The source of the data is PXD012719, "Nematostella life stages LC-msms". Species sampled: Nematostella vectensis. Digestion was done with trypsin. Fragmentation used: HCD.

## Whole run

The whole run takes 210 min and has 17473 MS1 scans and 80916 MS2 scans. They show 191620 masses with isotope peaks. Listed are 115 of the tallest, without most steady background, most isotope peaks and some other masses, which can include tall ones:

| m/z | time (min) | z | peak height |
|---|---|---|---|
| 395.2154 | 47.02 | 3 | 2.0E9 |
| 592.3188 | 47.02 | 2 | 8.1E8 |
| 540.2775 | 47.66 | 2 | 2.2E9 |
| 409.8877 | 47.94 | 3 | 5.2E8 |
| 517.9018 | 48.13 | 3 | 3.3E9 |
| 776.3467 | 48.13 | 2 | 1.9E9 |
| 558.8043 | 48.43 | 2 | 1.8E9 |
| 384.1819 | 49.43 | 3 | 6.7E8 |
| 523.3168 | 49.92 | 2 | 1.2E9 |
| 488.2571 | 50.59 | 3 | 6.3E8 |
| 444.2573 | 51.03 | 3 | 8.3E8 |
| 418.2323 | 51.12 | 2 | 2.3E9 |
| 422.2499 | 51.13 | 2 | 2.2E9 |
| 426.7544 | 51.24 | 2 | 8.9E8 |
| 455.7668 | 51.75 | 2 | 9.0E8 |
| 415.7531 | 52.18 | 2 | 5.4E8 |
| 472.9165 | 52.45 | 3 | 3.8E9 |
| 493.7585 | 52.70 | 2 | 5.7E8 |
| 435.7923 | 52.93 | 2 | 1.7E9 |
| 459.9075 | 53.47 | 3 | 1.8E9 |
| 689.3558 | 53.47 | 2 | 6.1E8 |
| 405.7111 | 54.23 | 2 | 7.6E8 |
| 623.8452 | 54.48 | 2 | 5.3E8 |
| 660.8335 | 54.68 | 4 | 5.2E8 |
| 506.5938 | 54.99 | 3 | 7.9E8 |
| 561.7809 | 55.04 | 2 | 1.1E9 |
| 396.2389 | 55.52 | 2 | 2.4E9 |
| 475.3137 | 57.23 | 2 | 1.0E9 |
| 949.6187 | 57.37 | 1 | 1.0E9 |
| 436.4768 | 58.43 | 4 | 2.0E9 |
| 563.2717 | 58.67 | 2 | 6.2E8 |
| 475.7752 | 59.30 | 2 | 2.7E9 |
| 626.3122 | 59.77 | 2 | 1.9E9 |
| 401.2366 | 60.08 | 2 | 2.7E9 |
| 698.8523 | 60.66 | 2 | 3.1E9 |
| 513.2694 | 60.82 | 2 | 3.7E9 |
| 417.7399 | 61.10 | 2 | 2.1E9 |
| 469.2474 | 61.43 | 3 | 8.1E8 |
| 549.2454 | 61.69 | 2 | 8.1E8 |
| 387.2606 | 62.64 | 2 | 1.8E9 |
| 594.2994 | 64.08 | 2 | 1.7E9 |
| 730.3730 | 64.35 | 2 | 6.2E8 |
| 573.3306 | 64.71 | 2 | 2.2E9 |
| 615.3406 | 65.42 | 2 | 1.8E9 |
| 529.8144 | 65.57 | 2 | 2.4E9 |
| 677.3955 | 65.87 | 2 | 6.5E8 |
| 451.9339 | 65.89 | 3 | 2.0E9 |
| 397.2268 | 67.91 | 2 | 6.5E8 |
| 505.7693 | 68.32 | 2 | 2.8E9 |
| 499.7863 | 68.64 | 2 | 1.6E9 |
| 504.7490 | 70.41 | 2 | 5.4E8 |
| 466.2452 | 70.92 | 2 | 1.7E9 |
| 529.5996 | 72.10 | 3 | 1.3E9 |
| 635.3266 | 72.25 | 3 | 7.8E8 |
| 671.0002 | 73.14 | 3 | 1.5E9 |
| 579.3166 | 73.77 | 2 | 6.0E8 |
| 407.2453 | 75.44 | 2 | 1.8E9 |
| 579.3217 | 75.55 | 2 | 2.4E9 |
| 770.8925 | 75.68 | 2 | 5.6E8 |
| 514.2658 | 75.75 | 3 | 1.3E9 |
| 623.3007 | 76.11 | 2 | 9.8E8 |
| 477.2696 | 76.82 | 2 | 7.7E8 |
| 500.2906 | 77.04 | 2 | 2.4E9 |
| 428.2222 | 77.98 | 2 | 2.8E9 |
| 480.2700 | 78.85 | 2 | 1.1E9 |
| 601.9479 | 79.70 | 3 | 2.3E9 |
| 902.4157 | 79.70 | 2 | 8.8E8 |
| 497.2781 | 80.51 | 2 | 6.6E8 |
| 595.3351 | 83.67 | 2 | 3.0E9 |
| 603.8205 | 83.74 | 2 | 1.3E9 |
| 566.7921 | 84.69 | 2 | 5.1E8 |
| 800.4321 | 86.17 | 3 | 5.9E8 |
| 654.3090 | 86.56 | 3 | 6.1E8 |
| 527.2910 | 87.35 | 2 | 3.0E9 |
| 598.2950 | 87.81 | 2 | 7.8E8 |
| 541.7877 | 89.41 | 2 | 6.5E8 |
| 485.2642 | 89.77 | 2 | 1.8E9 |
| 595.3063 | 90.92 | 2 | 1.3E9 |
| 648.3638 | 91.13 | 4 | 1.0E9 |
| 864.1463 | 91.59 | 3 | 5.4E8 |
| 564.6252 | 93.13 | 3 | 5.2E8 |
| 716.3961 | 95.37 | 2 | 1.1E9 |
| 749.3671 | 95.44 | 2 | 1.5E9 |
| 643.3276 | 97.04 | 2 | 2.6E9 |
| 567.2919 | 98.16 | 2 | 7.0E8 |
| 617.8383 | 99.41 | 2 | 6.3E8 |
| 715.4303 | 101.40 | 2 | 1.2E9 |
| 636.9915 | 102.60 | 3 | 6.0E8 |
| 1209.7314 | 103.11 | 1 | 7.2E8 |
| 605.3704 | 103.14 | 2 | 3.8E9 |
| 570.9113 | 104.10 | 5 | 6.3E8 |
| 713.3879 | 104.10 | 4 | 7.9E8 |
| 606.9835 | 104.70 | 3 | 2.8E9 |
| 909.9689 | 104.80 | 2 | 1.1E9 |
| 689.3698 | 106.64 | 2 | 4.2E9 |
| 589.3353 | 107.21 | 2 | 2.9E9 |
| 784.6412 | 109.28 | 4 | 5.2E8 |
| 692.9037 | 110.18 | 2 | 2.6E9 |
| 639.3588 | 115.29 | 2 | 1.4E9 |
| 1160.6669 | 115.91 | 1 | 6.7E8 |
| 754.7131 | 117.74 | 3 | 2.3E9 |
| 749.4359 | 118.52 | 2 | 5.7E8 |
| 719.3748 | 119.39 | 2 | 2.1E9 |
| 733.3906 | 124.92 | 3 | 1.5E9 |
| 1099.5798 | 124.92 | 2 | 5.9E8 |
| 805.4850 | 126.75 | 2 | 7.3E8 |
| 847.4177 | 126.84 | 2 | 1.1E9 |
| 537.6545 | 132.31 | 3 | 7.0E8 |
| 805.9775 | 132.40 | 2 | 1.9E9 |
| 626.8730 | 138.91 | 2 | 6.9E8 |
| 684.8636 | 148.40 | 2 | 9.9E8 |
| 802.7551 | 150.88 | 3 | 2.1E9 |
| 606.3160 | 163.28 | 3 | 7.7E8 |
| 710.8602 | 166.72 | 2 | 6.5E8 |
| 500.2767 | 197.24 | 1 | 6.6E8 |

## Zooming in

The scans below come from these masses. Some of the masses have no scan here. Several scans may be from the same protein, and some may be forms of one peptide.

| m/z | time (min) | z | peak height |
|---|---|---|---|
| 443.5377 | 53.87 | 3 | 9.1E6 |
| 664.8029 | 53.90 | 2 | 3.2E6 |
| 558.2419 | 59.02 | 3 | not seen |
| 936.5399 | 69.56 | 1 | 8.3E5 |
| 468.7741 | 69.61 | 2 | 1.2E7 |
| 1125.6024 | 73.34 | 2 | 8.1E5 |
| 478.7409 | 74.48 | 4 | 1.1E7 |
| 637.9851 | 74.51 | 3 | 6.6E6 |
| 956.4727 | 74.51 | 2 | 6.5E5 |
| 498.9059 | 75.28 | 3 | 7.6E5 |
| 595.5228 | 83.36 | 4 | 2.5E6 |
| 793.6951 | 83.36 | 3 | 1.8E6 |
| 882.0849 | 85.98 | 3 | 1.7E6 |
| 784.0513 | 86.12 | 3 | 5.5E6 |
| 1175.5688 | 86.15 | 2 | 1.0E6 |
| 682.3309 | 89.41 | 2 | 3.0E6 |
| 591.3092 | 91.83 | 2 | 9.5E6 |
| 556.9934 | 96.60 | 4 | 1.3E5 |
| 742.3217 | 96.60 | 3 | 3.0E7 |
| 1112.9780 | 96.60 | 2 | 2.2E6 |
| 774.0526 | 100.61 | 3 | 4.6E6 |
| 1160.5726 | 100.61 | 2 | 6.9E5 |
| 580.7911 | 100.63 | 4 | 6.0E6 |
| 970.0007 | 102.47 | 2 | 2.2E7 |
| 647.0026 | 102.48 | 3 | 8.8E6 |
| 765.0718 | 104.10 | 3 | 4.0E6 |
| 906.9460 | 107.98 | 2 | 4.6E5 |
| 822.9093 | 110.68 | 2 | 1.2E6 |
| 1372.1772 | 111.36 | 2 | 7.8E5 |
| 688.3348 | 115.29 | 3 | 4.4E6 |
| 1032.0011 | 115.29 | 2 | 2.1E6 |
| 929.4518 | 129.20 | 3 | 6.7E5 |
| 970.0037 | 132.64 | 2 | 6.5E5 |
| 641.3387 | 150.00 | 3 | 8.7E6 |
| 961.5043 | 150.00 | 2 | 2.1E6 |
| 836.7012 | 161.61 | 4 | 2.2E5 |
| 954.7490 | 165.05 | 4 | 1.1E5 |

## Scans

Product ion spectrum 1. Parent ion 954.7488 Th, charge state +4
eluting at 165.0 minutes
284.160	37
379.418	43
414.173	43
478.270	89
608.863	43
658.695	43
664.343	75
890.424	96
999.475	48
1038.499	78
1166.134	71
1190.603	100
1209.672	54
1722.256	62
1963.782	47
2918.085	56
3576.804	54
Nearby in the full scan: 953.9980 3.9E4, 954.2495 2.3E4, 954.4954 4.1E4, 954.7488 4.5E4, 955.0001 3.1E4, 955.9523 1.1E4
Plausible peptides:
  AAIHAEAPEFVEMSTEQEILETGIKVVDLLAPYAK at M+3	uncertain, 45%
  AAIHAEAPEFVEMSTEQ(+0.98)EILETGIKVVDLLAPYAK at M+2	outside chance, 15%
Deamidation and a 13C precursor both add about 1 Da.
Ion assignments (best match):
  478.270 y(4)
  608.863 y(11)^2
  664.343 b(7)
  890.424 b(9)

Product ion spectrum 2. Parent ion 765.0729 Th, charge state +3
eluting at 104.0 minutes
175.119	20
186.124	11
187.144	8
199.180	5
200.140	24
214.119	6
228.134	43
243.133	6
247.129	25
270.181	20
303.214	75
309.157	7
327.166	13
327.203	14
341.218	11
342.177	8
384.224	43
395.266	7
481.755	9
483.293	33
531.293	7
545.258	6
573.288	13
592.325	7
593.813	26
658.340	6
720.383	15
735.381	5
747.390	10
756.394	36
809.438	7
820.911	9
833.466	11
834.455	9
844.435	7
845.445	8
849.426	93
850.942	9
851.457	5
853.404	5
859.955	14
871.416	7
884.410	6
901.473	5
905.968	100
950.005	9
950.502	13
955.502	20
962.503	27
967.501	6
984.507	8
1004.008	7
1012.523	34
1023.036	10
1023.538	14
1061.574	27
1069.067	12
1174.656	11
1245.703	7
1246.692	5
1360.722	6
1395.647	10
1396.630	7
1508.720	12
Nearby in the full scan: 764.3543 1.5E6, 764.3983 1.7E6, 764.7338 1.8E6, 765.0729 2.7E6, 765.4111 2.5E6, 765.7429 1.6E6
Plausible peptides:
  (+43.01)-IINVIGEPIDERGPVETDKR	probable, 85%
Ion assignments:
  175.119 y(1)
  303.214 y(2)
  901.473 y(8)
  593.813 y(10)^2
  756.394 y(13)^2
  820.911 y(14)^2
  849.426 y(15)^2
  905.968 y(16)^2
  955.502 y(17)^2
  1012.523 y(18)^2
  1069.067 y(19)^2
  270.181 b(2)
  384.224 b(3)
  483.293 b(4)
  1004.008 y(18)-17^2
  186.124 int(NV-28)
  200.140 int(IN-28)
  214.119 int(NV)
  228.134 int(IN)
  327.203 int(INV)

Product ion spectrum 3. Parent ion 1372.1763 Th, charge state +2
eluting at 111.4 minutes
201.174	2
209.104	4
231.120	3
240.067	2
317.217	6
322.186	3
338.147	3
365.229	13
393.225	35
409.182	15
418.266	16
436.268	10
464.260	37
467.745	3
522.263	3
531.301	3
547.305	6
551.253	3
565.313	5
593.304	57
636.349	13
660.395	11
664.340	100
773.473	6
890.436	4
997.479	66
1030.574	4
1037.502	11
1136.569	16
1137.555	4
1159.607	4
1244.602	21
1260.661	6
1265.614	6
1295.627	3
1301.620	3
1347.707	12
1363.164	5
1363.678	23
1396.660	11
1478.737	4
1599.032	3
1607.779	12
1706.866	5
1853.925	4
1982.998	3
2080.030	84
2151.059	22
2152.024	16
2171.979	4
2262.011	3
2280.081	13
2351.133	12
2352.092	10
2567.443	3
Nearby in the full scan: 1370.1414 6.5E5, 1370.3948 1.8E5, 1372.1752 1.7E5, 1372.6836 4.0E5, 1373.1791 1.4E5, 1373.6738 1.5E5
Plausible peptides:
  AAIHAEAPEFVEMSTEQEILETGIK	secure, 99%
Ion assignments:
  317.217 y(3)
  418.266 y(4)
  547.305 y(5)
  660.395 y(6)
  773.473 y(7)
  1030.574 y(9)
  1159.607 y(10)
  1260.661 y(11)
  1347.707 y(12)
  1478.737 y(13)
  1607.779 y(14)
  1706.866 y(15)
  1853.925 y(16)
  1982.998 y(17)
  2080.030 y(18)
  2151.059 y(19)
  2280.081 y(20)
  2351.133 y(21)
  1244.602 y(22)^2
  393.225 b(4)
  464.260 b(5)
  593.304 b(6)
  664.340 b(7)
  890.436 b(9)
  1037.502 b(10)
  1136.569 b(11)
  1265.614 b(12)
  1396.660 b(13)
  365.229 a(4)
  436.268 a(5)
  565.313 a(6)
  636.349 a(7)
  1363.164 parent-18^2
  1363.678 parent-17^2
  209.104 int(HA)
  322.186 int(AIH)
  338.147 int(HAE)
  409.182 int(HAEA)

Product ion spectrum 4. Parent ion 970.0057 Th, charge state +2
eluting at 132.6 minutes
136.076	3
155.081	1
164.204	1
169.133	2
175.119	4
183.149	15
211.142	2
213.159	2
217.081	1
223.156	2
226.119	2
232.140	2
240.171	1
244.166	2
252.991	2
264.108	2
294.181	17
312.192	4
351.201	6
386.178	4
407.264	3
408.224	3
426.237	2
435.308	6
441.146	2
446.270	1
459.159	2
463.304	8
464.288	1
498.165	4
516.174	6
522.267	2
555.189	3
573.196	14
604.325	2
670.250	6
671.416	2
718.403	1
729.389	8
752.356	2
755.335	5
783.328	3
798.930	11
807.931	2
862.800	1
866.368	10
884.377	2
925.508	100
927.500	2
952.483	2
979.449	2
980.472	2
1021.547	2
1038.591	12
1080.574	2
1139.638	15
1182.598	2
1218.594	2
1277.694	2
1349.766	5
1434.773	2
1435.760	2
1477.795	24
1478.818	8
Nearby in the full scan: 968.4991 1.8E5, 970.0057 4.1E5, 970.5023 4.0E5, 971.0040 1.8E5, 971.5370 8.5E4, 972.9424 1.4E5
Plausible peptides:
  C(+57.02)VDTGGPITIPVGPETLGR	probable, 90%
Ion assignments:
  175.119 y(1)
  232.140 y(2)
  446.270 y(4)
  729.389 y(7)
  925.508 y(9)
  1038.591 y(10)
  1139.638 y(11)
  1349.766 y(13)
  155.081 int(GP)
  183.149 int(PI-28)
  211.142 int(PI)
  217.081 int(DT)
  294.181 int(PIT-18)
  312.192 int(PIT)
  351.201 int(PVGP)

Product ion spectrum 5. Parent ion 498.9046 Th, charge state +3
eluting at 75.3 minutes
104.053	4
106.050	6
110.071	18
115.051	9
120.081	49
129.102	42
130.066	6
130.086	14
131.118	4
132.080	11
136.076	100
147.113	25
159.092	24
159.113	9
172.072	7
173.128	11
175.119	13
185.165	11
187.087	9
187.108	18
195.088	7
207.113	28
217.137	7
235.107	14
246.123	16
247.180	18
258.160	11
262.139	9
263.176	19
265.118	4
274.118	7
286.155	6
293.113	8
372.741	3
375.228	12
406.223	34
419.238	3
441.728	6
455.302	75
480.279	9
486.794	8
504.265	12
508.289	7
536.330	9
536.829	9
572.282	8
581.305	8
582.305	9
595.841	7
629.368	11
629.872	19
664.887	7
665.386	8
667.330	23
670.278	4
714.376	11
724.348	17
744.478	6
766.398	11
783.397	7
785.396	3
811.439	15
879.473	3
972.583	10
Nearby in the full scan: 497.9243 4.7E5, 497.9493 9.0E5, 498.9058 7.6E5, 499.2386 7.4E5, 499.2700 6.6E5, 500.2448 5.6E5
Plausible peptides:
  NC(+57.02)GHFLVYELDK	secure, 99%
Ion assignments:
  147.113 y(1)
  262.139 y(2)
  375.228 y(3)
  504.265 y(4)
  667.330 y(5)
  766.398 y(6)
  879.473 y(7)
  582.305 y(9)^2
  129.102 y(1)-18
  130.086 y(1)-17
  110.071 imm H
  120.081 imm F
  136.076 imm Y

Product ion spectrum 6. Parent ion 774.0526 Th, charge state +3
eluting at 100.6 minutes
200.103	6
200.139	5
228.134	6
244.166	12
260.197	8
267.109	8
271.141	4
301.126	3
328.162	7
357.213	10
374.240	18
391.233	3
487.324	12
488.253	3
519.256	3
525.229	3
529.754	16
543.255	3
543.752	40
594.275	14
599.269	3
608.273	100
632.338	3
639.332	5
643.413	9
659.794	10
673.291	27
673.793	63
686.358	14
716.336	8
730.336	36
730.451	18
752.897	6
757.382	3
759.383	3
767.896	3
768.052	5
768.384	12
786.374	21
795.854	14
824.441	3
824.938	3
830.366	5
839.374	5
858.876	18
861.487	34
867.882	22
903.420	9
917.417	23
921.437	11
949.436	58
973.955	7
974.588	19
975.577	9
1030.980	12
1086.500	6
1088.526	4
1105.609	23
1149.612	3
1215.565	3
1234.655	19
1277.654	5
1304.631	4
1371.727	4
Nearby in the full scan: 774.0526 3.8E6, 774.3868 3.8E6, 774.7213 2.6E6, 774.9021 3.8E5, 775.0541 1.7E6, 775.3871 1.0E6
Plausible peptides:
  TREGNDLYHEMIMSGVINLK	secure, 99%
Ion assignments:
  260.197 y(2)
  374.240 y(3)
  487.324 y(4)
  244.166 y(4)^2
  643.413 y(6)
  730.451 y(7)
  861.487 y(8)
  1105.609 y(10)
  1234.655 y(11)
  686.358 y(12)^2
  767.896 y(13)^2
  824.441 y(14)^2
  673.291 b(6)
  786.374 b(7)
  949.436 b(8)
  1086.500 b(9)
  543.752 b(9)^2
  608.273 b(10)^2
  673.793 b(11)^2
  730.336 b(12)^2
  795.854 b(13)^2
  839.374 b(14)^2
  867.882 b(15)^2
  917.417 b(16)^2
  973.955 b(17)^2
  1030.980 b(18)^2
  357.213 y(3)-17
  759.383 y(13)-17^2
  599.269 b(10)-18^2
  830.366 b(14)-18^2
  858.876 b(15)-18^2
  921.437 a(8)
  768.052 parent-18^3
  768.384 parent-17^3
  200.139 int(IN-28)
  228.134 int(IN)
  267.109 int(HE)
  543.255 int(LYHE)
  824.938 y(14)^2 isotope

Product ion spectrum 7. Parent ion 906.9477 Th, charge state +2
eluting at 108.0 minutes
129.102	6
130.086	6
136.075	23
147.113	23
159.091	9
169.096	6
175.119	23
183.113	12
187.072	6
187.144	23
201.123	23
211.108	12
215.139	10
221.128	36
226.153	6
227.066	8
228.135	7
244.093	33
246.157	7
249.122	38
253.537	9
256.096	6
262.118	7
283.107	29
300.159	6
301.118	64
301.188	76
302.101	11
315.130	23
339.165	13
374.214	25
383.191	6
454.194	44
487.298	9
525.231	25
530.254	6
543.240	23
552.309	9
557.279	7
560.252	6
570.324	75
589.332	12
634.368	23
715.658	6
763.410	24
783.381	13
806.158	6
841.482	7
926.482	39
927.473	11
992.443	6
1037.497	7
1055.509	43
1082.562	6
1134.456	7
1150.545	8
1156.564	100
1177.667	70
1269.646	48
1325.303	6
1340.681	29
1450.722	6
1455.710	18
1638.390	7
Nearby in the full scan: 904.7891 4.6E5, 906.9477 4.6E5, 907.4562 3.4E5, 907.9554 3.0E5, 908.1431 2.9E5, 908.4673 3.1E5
Plausible peptides:
  EVQDALTEYEFLQAR at M+1	secure, 99%
Ion assignments:
  175.119 y(1)
  246.157 y(2)
  374.214 y(3)
  487.298 y(4)
  634.368 y(5)
  763.410 y(6)
  926.482 y(7)
  1055.509 y(8)
  1156.564 y(9)
  1269.646 y(10)
  1340.681 y(11)
  1455.710 y(12)
  543.240 b(5)
  1037.497 y(8)-18
  783.381 y(13)-18^2
  211.108 b(2)-18
  339.165 b(3)-18
  454.194 b(4)-18
  525.231 b(5)-18
  201.123 a(2)
  187.072 int(DA)
  187.144 int(LT-28)
  215.139 int(LT)
  228.135 int(VQ)
  244.093 int(QD)
  315.130 int(QDA)
  136.075 imm Y

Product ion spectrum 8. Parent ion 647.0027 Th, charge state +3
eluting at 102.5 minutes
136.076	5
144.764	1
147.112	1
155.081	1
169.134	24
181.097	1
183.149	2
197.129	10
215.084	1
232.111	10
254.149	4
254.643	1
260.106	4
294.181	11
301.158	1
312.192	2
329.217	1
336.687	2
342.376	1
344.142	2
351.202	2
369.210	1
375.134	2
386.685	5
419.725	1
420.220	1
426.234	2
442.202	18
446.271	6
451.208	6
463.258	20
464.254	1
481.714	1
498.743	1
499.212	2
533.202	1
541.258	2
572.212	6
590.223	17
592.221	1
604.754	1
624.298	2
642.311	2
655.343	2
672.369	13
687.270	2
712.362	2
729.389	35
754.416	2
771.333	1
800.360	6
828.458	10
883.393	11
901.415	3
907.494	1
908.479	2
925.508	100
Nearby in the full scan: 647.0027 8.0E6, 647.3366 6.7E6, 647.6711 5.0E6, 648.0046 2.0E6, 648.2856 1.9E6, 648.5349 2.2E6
The same neutral mass as scan 4, at another charge, but 30 min earlier. Shared peaks include that scan's y(4), y(7) and y(9).
Plausible peptides:
  C(+57.02)VDTGGPITIPVGPETLGR	secure, 99%
Ion assignments:
  446.271 y(4)
  672.369 y(6)
  336.687 y(6)^2
  729.389 y(7)
  828.458 y(8)
  925.508 y(9)
  463.258 y(9)^2
  260.106 b(2)
  375.134 b(3)
  533.202 b(5)
  590.223 b(6)
  687.270 b(7)
  800.360 b(8)
  901.415 b(9)
  655.343 y(6)-17
  712.362 y(7)-17
  907.494 y(9)-18
  908.479 y(9)-17
  572.212 b(6)-18
  883.393 b(9)-18
  232.111 a(2)
  155.081 int(GP)
  169.134 int(PV-28)
  197.129 int(PV)
  254.149 int(PVG)
  294.181 int(PIT-18)
  312.192 int(PIT)
  351.202 int(PVGP)
  369.210 int(GPIT)

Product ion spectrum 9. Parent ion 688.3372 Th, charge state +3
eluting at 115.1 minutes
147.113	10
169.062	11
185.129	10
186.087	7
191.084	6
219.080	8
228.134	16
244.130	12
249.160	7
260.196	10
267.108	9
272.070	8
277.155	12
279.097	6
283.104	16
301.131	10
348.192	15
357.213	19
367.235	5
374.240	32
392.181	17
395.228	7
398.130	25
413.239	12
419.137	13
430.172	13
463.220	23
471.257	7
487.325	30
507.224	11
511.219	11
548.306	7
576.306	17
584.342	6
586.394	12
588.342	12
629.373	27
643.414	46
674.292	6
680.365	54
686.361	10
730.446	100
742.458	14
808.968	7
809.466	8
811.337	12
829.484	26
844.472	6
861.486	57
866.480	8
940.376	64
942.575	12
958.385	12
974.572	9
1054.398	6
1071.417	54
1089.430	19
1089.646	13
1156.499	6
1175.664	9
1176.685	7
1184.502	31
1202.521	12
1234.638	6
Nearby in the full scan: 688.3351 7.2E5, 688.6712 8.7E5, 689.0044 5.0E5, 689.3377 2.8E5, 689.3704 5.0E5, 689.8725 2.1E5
Against scan 6, this peptide measures about 257.15 Da lighter. Recurring here: that scan's y(2), y(3), y(4), y(6), y(7), y(8) and y(12)^2.
Plausible peptides:
  EGNDLYHEMIMSGVINLK	secure, 99%
Ion assignments:
  147.113 y(1)
  260.196 y(2)
  374.240 y(3)
  487.325 y(4)
  586.394 y(5)
  643.414 y(6)
  730.446 y(7)
  861.486 y(8)
  974.572 y(9)
  686.361 y(12)^2
  958.385 b(8)
  1089.430 b(9)
  1202.521 b(10)
  357.213 y(3)-17
  169.062 b(2)-18
  283.104 b(3)-18
  398.130 b(4)-18
  511.219 b(5)-18
  811.337 b(7)-18
  940.376 b(8)-18
  1071.417 b(9)-18
  1184.502 b(10)-18
  191.084 int(MS-28)
  219.080 int(MS)
  228.134 int(IN)
  244.130 int(SGV)
  249.160 int(LY-28)
  267.108 int(HE)
  277.155 int(LY)
  301.131 int(YH)
  392.181 int(DLY)
  430.172 int(YHE)

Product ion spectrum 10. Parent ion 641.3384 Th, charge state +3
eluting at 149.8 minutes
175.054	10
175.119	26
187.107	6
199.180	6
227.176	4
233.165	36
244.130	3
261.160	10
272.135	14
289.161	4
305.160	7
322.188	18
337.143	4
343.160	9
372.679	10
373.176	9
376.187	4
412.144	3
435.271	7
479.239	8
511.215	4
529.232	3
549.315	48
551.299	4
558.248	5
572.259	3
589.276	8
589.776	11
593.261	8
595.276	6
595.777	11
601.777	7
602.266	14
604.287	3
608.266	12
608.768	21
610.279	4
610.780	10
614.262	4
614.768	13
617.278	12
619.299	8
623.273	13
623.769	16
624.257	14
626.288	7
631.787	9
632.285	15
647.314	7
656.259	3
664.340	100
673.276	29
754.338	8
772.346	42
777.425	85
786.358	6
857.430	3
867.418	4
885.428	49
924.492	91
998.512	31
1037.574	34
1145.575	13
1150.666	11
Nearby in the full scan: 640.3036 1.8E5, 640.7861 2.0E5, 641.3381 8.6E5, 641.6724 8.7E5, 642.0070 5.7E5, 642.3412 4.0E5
Plausible peptides:
  DKEGQDVLLFIDNIFR	secure, 99%
Ion assignments:
  175.119 y(1)
  322.188 y(2)
  435.271 y(3)
  549.315 y(4)
  664.340 y(5)
  777.425 y(6)
  924.492 y(7)
  1037.574 y(8)
  1150.666 y(9)
  244.130 b(2)
  373.176 b(3)
  558.248 b(5)
  673.276 b(6)
  337.143 b(6)^2
  772.346 b(7)
  885.428 b(8)
  998.512 b(9)
  1145.575 b(10)
  305.160 y(2)-17
  647.314 y(5)-17
  656.259 b(6)-17
  754.338 b(7)-18
  867.418 b(8)-18
  857.430 a(8)
  199.180 int(LL-28)
  227.176 int(LL)
  233.165 int(LF-28)
  261.160 int(LF)
  343.160 int(QDV)
  376.187 int(FID)

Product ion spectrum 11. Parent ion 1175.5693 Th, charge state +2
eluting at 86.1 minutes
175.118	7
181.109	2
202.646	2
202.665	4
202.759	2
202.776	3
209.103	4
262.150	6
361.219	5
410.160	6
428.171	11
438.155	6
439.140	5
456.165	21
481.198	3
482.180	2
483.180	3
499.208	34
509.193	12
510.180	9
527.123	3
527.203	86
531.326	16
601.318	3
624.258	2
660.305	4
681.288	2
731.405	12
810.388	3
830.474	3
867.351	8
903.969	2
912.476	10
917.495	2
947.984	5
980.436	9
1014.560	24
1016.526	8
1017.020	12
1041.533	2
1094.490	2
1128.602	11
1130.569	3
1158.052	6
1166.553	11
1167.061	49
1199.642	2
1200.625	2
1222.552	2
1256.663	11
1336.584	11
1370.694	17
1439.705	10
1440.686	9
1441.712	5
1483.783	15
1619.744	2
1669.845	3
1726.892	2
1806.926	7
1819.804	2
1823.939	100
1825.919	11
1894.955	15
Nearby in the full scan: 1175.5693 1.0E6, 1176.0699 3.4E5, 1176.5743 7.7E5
Plausible peptides:
  C(+57.02)GTHAPGWLNGANPSVAEGIVSR	secure, 99%
Ion assignments:
  175.118 y(1)
  262.150 y(2)
  361.219 y(3)
  531.326 y(5)
  731.405 y(7)
  830.474 y(8)
  917.495 y(9)
  1014.560 y(10)
  1128.602 y(11)
  1199.642 y(12)
  1256.663 y(13)
  1370.694 y(14)
  1483.783 y(15)
  1669.845 y(16)
  1726.892 y(17)
  1823.939 y(18)
  912.476 y(18)^2
  1894.955 y(19)
  947.984 y(19)^2
  1016.526 y(20)^2
  456.165 b(4)
  527.203 b(5)
  624.258 b(6)
  681.288 b(7)
  867.351 b(8)
  980.436 b(9)
  1094.490 b(10)
  1222.552 b(12)
  1336.584 b(13)
  1619.744 b(16)
  810.388 b(16)^2
  1819.804 b(18)
  1806.926 y(18)-17
  903.969 y(18)-17^2
  438.155 b(4)-18
  509.193 b(5)-18
  428.171 a(4)
  499.208 a(5)
  1166.553 parent-18^2
  1167.061 parent-17^2
  181.109 int(HA-28)
  209.103 int(HA)
  1017.020 y(20)^2 isotope

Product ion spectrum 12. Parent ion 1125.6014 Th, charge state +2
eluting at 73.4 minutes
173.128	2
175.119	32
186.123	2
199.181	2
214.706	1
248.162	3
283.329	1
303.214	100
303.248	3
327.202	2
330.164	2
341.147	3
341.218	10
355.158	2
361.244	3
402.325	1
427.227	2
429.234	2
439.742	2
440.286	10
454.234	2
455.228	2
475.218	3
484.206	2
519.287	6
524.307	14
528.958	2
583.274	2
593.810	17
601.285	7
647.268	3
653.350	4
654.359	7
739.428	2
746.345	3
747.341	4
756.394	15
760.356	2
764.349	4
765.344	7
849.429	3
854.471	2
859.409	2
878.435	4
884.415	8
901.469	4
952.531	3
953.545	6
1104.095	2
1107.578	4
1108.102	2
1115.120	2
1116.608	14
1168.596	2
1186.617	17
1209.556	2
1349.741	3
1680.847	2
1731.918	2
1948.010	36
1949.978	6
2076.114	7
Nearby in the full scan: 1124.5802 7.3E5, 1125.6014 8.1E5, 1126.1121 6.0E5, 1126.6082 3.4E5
Compared with scan 2, the neutral mass is about 43.01 Da lighter. Shared peaks include scan 2's y(1), y(2), y(8), y(10)^2, y(13)^2 and y(15)^2. Moved by the same mass: that scan's b(3) to 341.218, b(4) to 440.286.
Plausible peptides:
  IINVIGEPIDERGPVETDKR	probable, 90%
Ion assignments:
  175.119 y(1)
  303.214 y(2)
  519.287 y(4)
  901.469 y(8)
  1186.617 y(10)
  593.810 y(10)^2
  756.394 y(13)^2
  849.429 y(15)^2
  341.218 b(3)
  440.286 b(4)
  739.428 b(7)
  1349.741 b(12)
  1731.918 b(16)
  1948.010 b(18)
  2076.114 b(19)
  1168.596 y(10)-18
  199.181 a(2)
  1116.608 parent-18^2
  327.202 int(INV)
  330.164 int(VET)

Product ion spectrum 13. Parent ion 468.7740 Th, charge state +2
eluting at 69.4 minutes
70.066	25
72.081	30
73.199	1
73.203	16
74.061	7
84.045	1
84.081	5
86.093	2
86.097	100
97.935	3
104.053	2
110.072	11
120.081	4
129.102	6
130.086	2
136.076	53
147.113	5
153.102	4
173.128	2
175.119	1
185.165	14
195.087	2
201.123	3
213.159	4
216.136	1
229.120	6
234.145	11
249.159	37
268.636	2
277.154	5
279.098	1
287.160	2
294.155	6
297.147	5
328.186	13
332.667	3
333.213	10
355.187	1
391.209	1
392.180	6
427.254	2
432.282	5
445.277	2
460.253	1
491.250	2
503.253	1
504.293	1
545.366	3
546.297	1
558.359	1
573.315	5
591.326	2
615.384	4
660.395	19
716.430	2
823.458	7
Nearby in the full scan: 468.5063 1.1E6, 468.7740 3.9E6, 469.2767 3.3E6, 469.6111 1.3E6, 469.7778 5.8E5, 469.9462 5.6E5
Plausible peptides:
  LYDIVVSK	secure, 99%
Ion assignments:
  147.113 y(1)
  234.145 y(2)
  333.213 y(3)
  432.282 y(4)
  545.366 y(5)
  660.395 y(6)
  823.458 y(7)
  277.154 b(2)
  392.180 b(3)
  129.102 y(1)-18
  130.086 y(1)-17
  216.136 y(2)-18
  249.159 a(2)
  185.165 int(IV-28)
  201.123 int(DI-28)
  213.159 int(IV)
  229.120 int(DI)
  279.098 int(YD)
  328.186 int(DIV)
  427.254 int(DIVV)
  491.250 int(YDIV)
  72.081 imm V
  84.081 imm K-17
  86.097 imm L/I
  136.076 imm Y

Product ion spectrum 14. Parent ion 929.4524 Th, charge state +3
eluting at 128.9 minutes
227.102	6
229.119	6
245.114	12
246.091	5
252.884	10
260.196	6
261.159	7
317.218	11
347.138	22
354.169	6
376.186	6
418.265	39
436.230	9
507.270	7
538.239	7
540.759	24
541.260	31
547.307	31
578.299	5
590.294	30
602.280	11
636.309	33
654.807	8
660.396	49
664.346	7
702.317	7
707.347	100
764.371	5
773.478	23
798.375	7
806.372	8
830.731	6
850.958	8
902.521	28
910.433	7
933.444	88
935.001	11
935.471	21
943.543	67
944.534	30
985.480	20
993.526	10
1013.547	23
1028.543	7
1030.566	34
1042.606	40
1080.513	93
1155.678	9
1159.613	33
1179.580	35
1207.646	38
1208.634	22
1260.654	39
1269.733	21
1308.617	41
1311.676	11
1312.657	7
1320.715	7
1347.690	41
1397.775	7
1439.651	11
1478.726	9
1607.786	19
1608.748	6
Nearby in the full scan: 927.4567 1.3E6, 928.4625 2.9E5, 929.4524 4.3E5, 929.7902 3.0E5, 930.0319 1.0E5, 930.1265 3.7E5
Plausible peptides: unidentified

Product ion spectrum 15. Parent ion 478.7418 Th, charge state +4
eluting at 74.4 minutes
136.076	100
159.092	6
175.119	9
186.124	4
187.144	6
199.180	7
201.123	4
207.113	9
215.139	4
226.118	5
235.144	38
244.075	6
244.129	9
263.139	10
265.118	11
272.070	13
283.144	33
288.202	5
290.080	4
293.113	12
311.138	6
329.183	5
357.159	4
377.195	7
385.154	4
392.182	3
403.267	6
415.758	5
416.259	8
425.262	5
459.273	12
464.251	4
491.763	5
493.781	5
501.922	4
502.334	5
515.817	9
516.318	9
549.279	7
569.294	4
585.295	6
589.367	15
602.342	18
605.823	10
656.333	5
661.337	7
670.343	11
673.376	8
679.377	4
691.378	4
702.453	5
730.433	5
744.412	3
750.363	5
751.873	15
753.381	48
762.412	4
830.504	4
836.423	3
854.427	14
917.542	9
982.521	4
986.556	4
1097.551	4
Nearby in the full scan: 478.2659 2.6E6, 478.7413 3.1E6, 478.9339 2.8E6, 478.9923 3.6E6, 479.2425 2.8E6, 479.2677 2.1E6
Plausible peptides:
  FYVYELDKTPAC(+57.02)HLR	secure, 99%
Ion assignments:
  175.119 y(1)
  288.202 y(2)
  425.262 y(3)
  585.295 y(4)
  656.333 y(5)
  753.381 y(6)
  377.195 y(6)^2
  854.427 y(7)
  982.521 y(8)
  491.763 y(8)^2
  1097.551 y(9)
  549.279 y(9)^2
  605.823 y(10)^2
  670.343 y(11)^2
  751.873 y(12)^2
  311.138 b(2)
  836.423 y(7)-18
  661.337 y(11)-18^2
  283.144 a(2)
  235.144 int(YV-28)
  244.129 int(DK)
  263.139 int(YV)
  265.118 int(YE-28)
  293.113 int(YE)
  392.182 int(VYE)
  136.076 imm Y

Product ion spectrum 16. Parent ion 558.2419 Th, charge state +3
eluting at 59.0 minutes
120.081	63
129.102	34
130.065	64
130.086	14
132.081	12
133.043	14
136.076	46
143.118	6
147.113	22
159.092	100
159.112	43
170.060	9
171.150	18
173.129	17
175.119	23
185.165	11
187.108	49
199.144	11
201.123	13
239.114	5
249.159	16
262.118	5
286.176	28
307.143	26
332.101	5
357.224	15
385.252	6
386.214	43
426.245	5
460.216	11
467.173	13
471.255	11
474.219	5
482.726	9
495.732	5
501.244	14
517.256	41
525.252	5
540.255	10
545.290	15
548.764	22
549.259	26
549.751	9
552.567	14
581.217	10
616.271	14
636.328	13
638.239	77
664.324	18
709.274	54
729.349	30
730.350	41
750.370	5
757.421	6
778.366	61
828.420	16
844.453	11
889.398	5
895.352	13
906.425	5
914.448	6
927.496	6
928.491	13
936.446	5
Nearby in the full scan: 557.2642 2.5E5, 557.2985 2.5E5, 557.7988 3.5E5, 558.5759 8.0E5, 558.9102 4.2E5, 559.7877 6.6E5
Plausible peptides:
  RTVC(+57.02)FNWAGNC(+57.02)C(+57.02)K	secure, 99%
Ion assignments:
  147.113 y(1)
  307.143 y(2)
  467.173 y(3)
  581.217 y(4)
  638.239 y(5)
  709.274 y(6)
  895.352 y(7)
  357.224 b(3)
  517.256 b(4)
  664.324 b(5)
  778.366 b(6)
  482.726 b(7)^2
  129.102 y(1)-18
  130.086 y(1)-17
  636.328 a(5)
  750.370 a(6)
  552.567 parent-17^3
  173.129 int(TV-28)
  201.123 int(TV)
  262.118 int(FN)
  332.101 int(GNC(+57.02))
  120.081 imm F
  133.043 imm C(cam)
  159.092 imm W

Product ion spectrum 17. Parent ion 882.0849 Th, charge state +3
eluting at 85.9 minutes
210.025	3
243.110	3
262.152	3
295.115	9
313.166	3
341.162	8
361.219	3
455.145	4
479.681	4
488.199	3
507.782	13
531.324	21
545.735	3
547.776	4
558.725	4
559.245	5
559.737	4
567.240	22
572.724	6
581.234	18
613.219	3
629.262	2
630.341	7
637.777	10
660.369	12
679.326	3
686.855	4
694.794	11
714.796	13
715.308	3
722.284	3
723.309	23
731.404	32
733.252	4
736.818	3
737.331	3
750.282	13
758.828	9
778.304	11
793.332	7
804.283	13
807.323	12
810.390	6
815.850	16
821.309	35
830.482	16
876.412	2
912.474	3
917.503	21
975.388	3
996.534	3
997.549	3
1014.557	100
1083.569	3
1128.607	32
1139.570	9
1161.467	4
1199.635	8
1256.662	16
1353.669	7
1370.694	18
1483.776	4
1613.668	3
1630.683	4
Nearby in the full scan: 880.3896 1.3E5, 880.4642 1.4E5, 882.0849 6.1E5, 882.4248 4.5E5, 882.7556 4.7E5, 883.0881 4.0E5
Compared with scan 11, the neutral mass is about 294.11 Da heavier. The peaks in common include that scan's y(9), y(10), y(11), y(12), y(13), y(14), y(15) and y(18)^2. Moved by the same mass: scan 11's b(4) to 750.282 (b(6) here), b(5) to 821.309 (b(7) here), b(7) to 975.388 (b(9) here), b(8) to 1161.467 (b(10) here), b(13) to 1630.683 (b(15) here).
Plausible peptides:
  (+43.01)-NHC(+57.02)GTHAPGWLNGANPSVAEGIVSR	probable, 85%
Ion assignments:
  262.152 y(2)
  361.219 y(3)
  531.324 y(5)
  660.369 y(6)
  731.404 y(7)
  830.482 y(8)
  917.503 y(9)
  1014.557 y(10)
  507.782 y(10)^2
  1128.607 y(11)
  1199.635 y(12)
  1256.662 y(13)
  1370.694 y(14)
  1483.776 y(15)
  912.474 y(18)^2
  295.115 b(2)
  455.145 b(3)
  613.219 b(5)
  750.282 b(6)
  821.309 b(7)
  975.388 b(9)
  488.199 b(9)^2
  1161.467 b(10)
  581.234 b(10)^2
  637.777 b(11)^2
  694.794 b(12)^2
  723.309 b(13)^2
  758.828 b(14)^2
  1630.683 b(15)
  815.850 b(15)^2
  996.534 y(10)-18
  1353.669 y(14)-17
  733.252 b(6)-17
  804.283 b(7)-17
  479.681 b(9)-17^2
  572.724 b(10)-17^2
  629.262 b(11)-17^2
  714.796 b(13)-17^2
  1613.668 b(15)-17
  876.412 parent-17^3
  243.110 int(NGA)
  341.162 int(PGW)

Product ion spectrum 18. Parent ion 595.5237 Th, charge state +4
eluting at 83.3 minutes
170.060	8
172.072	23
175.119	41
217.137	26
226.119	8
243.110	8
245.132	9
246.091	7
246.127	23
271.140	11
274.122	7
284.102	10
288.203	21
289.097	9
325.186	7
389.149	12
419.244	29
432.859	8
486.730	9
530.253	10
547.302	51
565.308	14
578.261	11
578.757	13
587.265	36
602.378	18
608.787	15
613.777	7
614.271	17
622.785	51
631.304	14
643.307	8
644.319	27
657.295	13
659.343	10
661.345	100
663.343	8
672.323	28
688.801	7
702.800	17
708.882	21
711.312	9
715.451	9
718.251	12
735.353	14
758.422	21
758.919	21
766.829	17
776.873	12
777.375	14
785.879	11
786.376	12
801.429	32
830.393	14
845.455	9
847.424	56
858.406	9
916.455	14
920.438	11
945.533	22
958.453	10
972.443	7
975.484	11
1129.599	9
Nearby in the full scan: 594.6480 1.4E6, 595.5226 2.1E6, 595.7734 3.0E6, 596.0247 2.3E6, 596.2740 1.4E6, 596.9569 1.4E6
Plausible peptides: unknown

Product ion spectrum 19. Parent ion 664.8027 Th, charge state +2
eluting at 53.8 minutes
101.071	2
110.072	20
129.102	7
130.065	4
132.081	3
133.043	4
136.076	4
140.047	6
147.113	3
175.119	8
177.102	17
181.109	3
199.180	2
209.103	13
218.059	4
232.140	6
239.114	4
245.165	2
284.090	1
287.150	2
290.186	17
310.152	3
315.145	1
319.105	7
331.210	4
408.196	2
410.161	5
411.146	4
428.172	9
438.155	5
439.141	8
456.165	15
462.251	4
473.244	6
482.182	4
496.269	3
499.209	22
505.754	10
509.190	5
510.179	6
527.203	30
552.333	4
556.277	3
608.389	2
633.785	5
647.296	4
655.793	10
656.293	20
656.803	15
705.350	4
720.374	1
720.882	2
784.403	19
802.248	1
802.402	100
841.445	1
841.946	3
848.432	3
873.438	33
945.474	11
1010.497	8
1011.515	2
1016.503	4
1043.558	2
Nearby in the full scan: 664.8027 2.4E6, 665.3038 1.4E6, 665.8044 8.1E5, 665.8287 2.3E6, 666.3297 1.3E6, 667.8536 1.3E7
Plausible peptides:
  C(+57.02)GTHAPGWMVGR	secure, 99%
Ion assignments:
  175.119 y(1)
  232.140 y(2)
  331.210 y(3)
  462.251 y(4)
  705.350 y(6)
  802.402 y(7)
  873.438 y(8)
  1010.497 y(9)
  505.754 y(9)^2
  556.277 y(10)^2
  218.059 b(2)
  319.105 b(3)
  456.165 b(4)
  527.203 b(5)
  438.155 b(4)-18
  509.190 b(5)-18
  133.043 a(1)
  428.172 a(4)
  499.209 a(5)
  655.793 parent-18^2
  656.293 parent-17^2
  181.109 int(HA-28)
  209.103 int(HA)
  239.114 int(TH)
  310.152 int(THA)
  110.072 imm H

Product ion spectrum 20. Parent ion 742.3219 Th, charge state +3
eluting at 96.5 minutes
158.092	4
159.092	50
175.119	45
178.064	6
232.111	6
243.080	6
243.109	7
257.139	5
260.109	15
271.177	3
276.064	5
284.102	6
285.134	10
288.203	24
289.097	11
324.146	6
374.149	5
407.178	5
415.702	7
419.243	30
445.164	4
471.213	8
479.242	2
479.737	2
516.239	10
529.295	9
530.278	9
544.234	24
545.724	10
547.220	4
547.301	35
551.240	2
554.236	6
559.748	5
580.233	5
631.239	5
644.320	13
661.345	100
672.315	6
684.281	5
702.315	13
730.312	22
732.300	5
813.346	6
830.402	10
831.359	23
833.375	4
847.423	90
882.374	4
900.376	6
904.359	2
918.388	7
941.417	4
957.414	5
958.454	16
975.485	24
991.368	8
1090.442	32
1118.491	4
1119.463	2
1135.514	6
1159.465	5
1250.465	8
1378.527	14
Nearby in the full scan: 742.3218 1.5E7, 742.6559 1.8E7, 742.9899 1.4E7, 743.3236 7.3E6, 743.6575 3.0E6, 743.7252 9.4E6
Plausible peptides:
  VC(+57.02)FHWTSGDC(+57.02)QWNQMIR	secure, 99%
Ion assignments:
  175.119 y(1)
  288.203 y(2)
  419.243 y(3)
  547.301 y(4)
  661.345 y(5)
  847.423 y(6)
  975.485 y(7)
  1135.514 y(8)
  260.109 b(2)
  407.178 b(3)
  544.234 b(4)
  730.312 b(5)
  831.359 b(6)
  918.388 b(7)
  1090.442 b(9)
  545.724 b(9)^2
  1250.465 b(10)
  1378.527 b(11)
  158.092 y(1)-17
  271.177 y(2)-17
  529.295 y(4)-18
  530.278 y(4)-17
  644.320 y(5)-17
  830.402 y(6)-17
  415.702 y(6)-17^2
  958.454 y(7)-17
  1118.491 y(8)-17
  559.748 y(8)-17^2
  813.346 b(6)-18
  900.376 b(7)-18
  232.111 a(2)
  516.239 a(4)
  702.315 a(5)
  243.109 int(NQ)
  257.139 int(FH-28)
  276.064 int(DC(+57.02))
  285.134 int(FH)
  289.097 int(C(+57.02)Q)
  324.146 int(HW)
  374.149 int(NQM)
  445.164 int(C(+57.02)FH)
  471.213 int(FHW)
  159.092 imm W

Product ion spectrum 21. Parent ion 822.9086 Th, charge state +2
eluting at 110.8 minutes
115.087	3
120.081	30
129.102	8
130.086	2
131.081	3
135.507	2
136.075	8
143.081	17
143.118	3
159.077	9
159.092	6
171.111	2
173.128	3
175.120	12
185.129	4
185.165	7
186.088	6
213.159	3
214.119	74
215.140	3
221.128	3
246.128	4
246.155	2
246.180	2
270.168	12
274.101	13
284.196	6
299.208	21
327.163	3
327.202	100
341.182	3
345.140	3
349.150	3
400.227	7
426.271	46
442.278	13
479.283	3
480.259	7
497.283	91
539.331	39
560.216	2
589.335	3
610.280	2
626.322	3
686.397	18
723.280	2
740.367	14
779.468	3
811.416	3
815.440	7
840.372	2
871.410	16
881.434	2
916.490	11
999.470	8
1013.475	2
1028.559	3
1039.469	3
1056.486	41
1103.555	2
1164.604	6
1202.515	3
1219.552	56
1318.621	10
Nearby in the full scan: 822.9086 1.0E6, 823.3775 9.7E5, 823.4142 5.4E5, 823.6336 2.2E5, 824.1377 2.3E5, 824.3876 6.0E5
Plausible peptides:
  (+43.01)-VALVYGQMNEPPGAR	probable, 90%
Ion assignments:
  175.120 y(1)
  246.155 y(2)
  400.227 y(4)
  497.283 y(5)
  626.322 y(6)
  740.367 y(7)
  871.410 y(8)
  999.470 y(9)
  1056.486 y(10)
  1219.552 y(11)
  610.280 y(11)^2
  1318.621 y(12)
  143.081 b(1)
  214.119 b(2)
  327.202 b(3)
  426.271 b(4)
  589.335 b(5)
  480.259 y(5)-17
  1039.469 y(10)-17
  115.087 a(1)
  299.208 a(3)
  185.129 int(AL)
  185.165 int(LV-28)
  186.088 int(GQ)
  213.159 int(LV)
  284.196 int(ALV)
  349.150 int(YGQ)
  136.075 imm Y

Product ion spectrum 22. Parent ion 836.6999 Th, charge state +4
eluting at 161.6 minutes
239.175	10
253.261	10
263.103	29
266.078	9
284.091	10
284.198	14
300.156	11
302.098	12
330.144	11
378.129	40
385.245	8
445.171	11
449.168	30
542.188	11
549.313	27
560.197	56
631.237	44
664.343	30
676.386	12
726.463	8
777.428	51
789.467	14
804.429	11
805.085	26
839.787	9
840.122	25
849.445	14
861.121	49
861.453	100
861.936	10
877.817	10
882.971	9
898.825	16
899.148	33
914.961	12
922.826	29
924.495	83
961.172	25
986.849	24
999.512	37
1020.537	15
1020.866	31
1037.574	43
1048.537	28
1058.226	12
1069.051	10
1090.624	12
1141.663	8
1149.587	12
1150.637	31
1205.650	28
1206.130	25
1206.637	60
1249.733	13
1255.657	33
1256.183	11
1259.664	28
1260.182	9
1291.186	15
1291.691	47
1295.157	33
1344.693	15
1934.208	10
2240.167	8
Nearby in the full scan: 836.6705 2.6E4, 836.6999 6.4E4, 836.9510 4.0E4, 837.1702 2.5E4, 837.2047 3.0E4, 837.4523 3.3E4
Plausible peptides:
  VALTGLTVAEYFRDKEGQDVLLFIDNIFR at M+1	uncertain, 45%
  VALTGLTVAEYFRDKEGQ(+0.98)DVLLFIDNIFR	uncertain, 45%
Deamidation and a 13C precursor both add about 1 Da.
Ion assignments (best match):
  549.313 y(4)
  664.343 y(5)
  777.428 y(6)
  924.495 y(7)
  1037.574 y(8)
  1249.733 y(10)
  986.849 y(25)^3
  1020.537 y(26)^3
  1058.226 y(27)^3
  284.198 b(3)
  385.245 b(4)
  300.156 int(VAE)
  1020.866 y(26)^3 isotope

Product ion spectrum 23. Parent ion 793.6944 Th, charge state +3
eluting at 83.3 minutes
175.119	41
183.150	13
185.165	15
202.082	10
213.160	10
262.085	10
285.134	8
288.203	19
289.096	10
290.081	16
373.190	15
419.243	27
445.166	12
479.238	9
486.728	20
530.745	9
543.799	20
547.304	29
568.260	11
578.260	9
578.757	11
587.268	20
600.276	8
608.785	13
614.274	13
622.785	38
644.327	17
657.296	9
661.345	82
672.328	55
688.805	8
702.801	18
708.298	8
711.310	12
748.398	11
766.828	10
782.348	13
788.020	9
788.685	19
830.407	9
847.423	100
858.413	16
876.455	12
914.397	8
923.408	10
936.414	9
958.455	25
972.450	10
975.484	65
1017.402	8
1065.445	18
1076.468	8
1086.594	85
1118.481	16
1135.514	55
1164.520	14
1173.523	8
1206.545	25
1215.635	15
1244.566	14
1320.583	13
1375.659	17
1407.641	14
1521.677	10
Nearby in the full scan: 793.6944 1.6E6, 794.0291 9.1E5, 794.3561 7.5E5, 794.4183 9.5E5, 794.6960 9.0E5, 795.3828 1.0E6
Plausible peptides: no peptide assigned

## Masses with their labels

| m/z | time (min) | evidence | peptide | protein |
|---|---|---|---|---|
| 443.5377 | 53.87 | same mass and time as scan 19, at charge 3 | C(+57.02)GTHAPGWMVGR | UMOD/GP2/OIT3-like D8C domain-containing protein (A7S1S9) |
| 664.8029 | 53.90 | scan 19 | C(+57.02)GTHAPGWMVGR | UMOD/GP2/OIT3-like D8C domain-containing protein (A7S1S9) |
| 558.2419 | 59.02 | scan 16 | RTVC(+57.02)FNWAGNC(+57.02)C(+57.02)K | UMOD/GP2/OIT3-like D8C domain-containing protein (A7S1S9) |
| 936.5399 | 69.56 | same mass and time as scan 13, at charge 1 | LYDIVVSK | Large ribosomal subunit protein uL23 N-terminal domain-containing protein (A7RM97) |
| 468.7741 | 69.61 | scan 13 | LYDIVVSK | Large ribosomal subunit protein uL23 N-terminal domain-containing protein (A7RM97) |
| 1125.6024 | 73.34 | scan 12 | IINVIGEPIDERGPVETDKR | ATP synthase subunit beta (A7SPP0) |
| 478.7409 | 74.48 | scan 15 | FYVYELDKTPAC(+57.02)HLR | UMOD/GP2/OIT3-like D8C domain-containing protein (A7S1S9) |
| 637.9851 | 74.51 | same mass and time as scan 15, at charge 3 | FYVYELDKTPAC(+57.02)HLR | UMOD/GP2/OIT3-like D8C domain-containing protein (A7S1S9) |
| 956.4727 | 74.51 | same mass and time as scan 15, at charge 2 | FYVYELDKTPAC(+57.02)HLR | UMOD/GP2/OIT3-like D8C domain-containing protein (A7S1S9) |
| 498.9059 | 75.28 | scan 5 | NC(+57.02)GHFLVYELDK | UMOD/GP2/OIT3-like D8C domain-containing protein (A7S1S9) |
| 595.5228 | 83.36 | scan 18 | no label | - |
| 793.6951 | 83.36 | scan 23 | no label | - |
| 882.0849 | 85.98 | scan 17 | (+43.01)-NHC(+57.02)GTHAPGWLNGANPSVAEGIVSR | UMOD/GP2/OIT3-like D8C domain-containing protein (A7S1S9) |
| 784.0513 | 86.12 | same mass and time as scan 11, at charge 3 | C(+57.02)GTHAPGWLNGANPSVAEGIVSR | UMOD/GP2/OIT3-like D8C domain-containing protein (A7S1S9) |
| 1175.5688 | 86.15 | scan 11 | C(+57.02)GTHAPGWLNGANPSVAEGIVSR | UMOD/GP2/OIT3-like D8C domain-containing protein (A7S1S9) |
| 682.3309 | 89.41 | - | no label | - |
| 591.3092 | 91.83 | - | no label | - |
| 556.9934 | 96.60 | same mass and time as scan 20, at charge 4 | VC(+57.02)FHWTSGDC(+57.02)QWNQMIR | UMOD/GP2/OIT3-like D8C domain-containing protein (A7S1S9) |
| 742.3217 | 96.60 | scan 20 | VC(+57.02)FHWTSGDC(+57.02)QWNQMIR | UMOD/GP2/OIT3-like D8C domain-containing protein (A7S1S9) |
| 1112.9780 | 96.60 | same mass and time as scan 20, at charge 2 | VC(+57.02)FHWTSGDC(+57.02)QWNQMIR | UMOD/GP2/OIT3-like D8C domain-containing protein (A7S1S9) |
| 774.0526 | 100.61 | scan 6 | TREGNDLYHEMIMSGVINLK | ATP synthase subunit beta (A7SPP0) |
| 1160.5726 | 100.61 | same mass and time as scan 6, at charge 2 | TREGNDLYHEMIMSGVINLK | ATP synthase subunit beta (A7SPP0) |
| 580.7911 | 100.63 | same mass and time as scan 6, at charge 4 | TREGNDLYHEMIMSGVINLK | ATP synthase subunit beta (A7SPP0) |
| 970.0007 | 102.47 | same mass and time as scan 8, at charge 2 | C(+57.02)VDTGGPITIPVGPETLGR | ATP synthase subunit beta (A7SPP0) |
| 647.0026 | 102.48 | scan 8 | C(+57.02)VDTGGPITIPVGPETLGR | ATP synthase subunit beta (A7SPP0) |
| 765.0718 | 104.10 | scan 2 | (+43.01)-IINVIGEPIDERGPVETDKR | ATP synthase subunit beta (A7SPP0) |
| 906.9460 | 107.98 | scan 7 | EVQDALTEYEFLQAR at M+1 | UMOD/GP2/OIT3-like D8C domain-containing protein (A7S1S9) |
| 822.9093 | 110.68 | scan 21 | (+43.01)-VALVYGQMNEPPGAR | ATP synthase subunit beta (A7SPP0) |
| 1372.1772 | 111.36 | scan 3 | AAIHAEAPEFVEMSTEQEILETGIK | ATP synthase subunit beta (A7SPP0) |
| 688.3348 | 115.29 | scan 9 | EGNDLYHEMIMSGVINLK | ATP synthase subunit beta (A7SPP0) |
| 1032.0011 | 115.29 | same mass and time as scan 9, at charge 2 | EGNDLYHEMIMSGVINLK | ATP synthase subunit beta (A7SPP0) |
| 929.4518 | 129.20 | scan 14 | no label | - |
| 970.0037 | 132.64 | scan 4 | C(+57.02)VDTGGPITIPVGPETLGR | ATP synthase subunit beta (A7SPP0) |
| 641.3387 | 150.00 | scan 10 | DKEGQDVLLFIDNIFR | ATP synthase subunit beta (A7SPP0) |
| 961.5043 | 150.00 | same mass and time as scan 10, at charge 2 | DKEGQDVLLFIDNIFR | ATP synthase subunit beta (A7SPP0) |
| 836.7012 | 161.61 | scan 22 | VALTGLTVAEYFRDKEGQDVLLFIDNIFR at M+1 (uncertain) | ATP synthase subunit beta (A7SPP0) |
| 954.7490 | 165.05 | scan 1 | AAIHAEAPEFVEMSTEQEILETGIKVVDLLAPYAK at M+3 (only a guess) | ATP synthase subunit beta (A7SPP0), if the peptide is right |

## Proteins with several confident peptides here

- Scans 2, 3, 4, 6, 8, 9, 10, 12, 21 and 22: 8 peptides of ATP synthase subunit beta (NEMVEDRAFT_v1g230667, A7SPP0). These scans cover residues 13-76, 128-147, 153-167 and 170-198 of its 416 residues. Scan 1 may belong here too.
- Scans 5, 7, 11, 15, 16, 17, 19 and 20: 8 peptides of UMOD/GP2/OIT3-like D8C domain-containing protein (NEMVEDRAFT_v1g242253, A7S1S9). These scans cover residues 74-98, 100-116, 123-137, 498-509, 520-532, 541-552 and 642-656 of its 666 residues.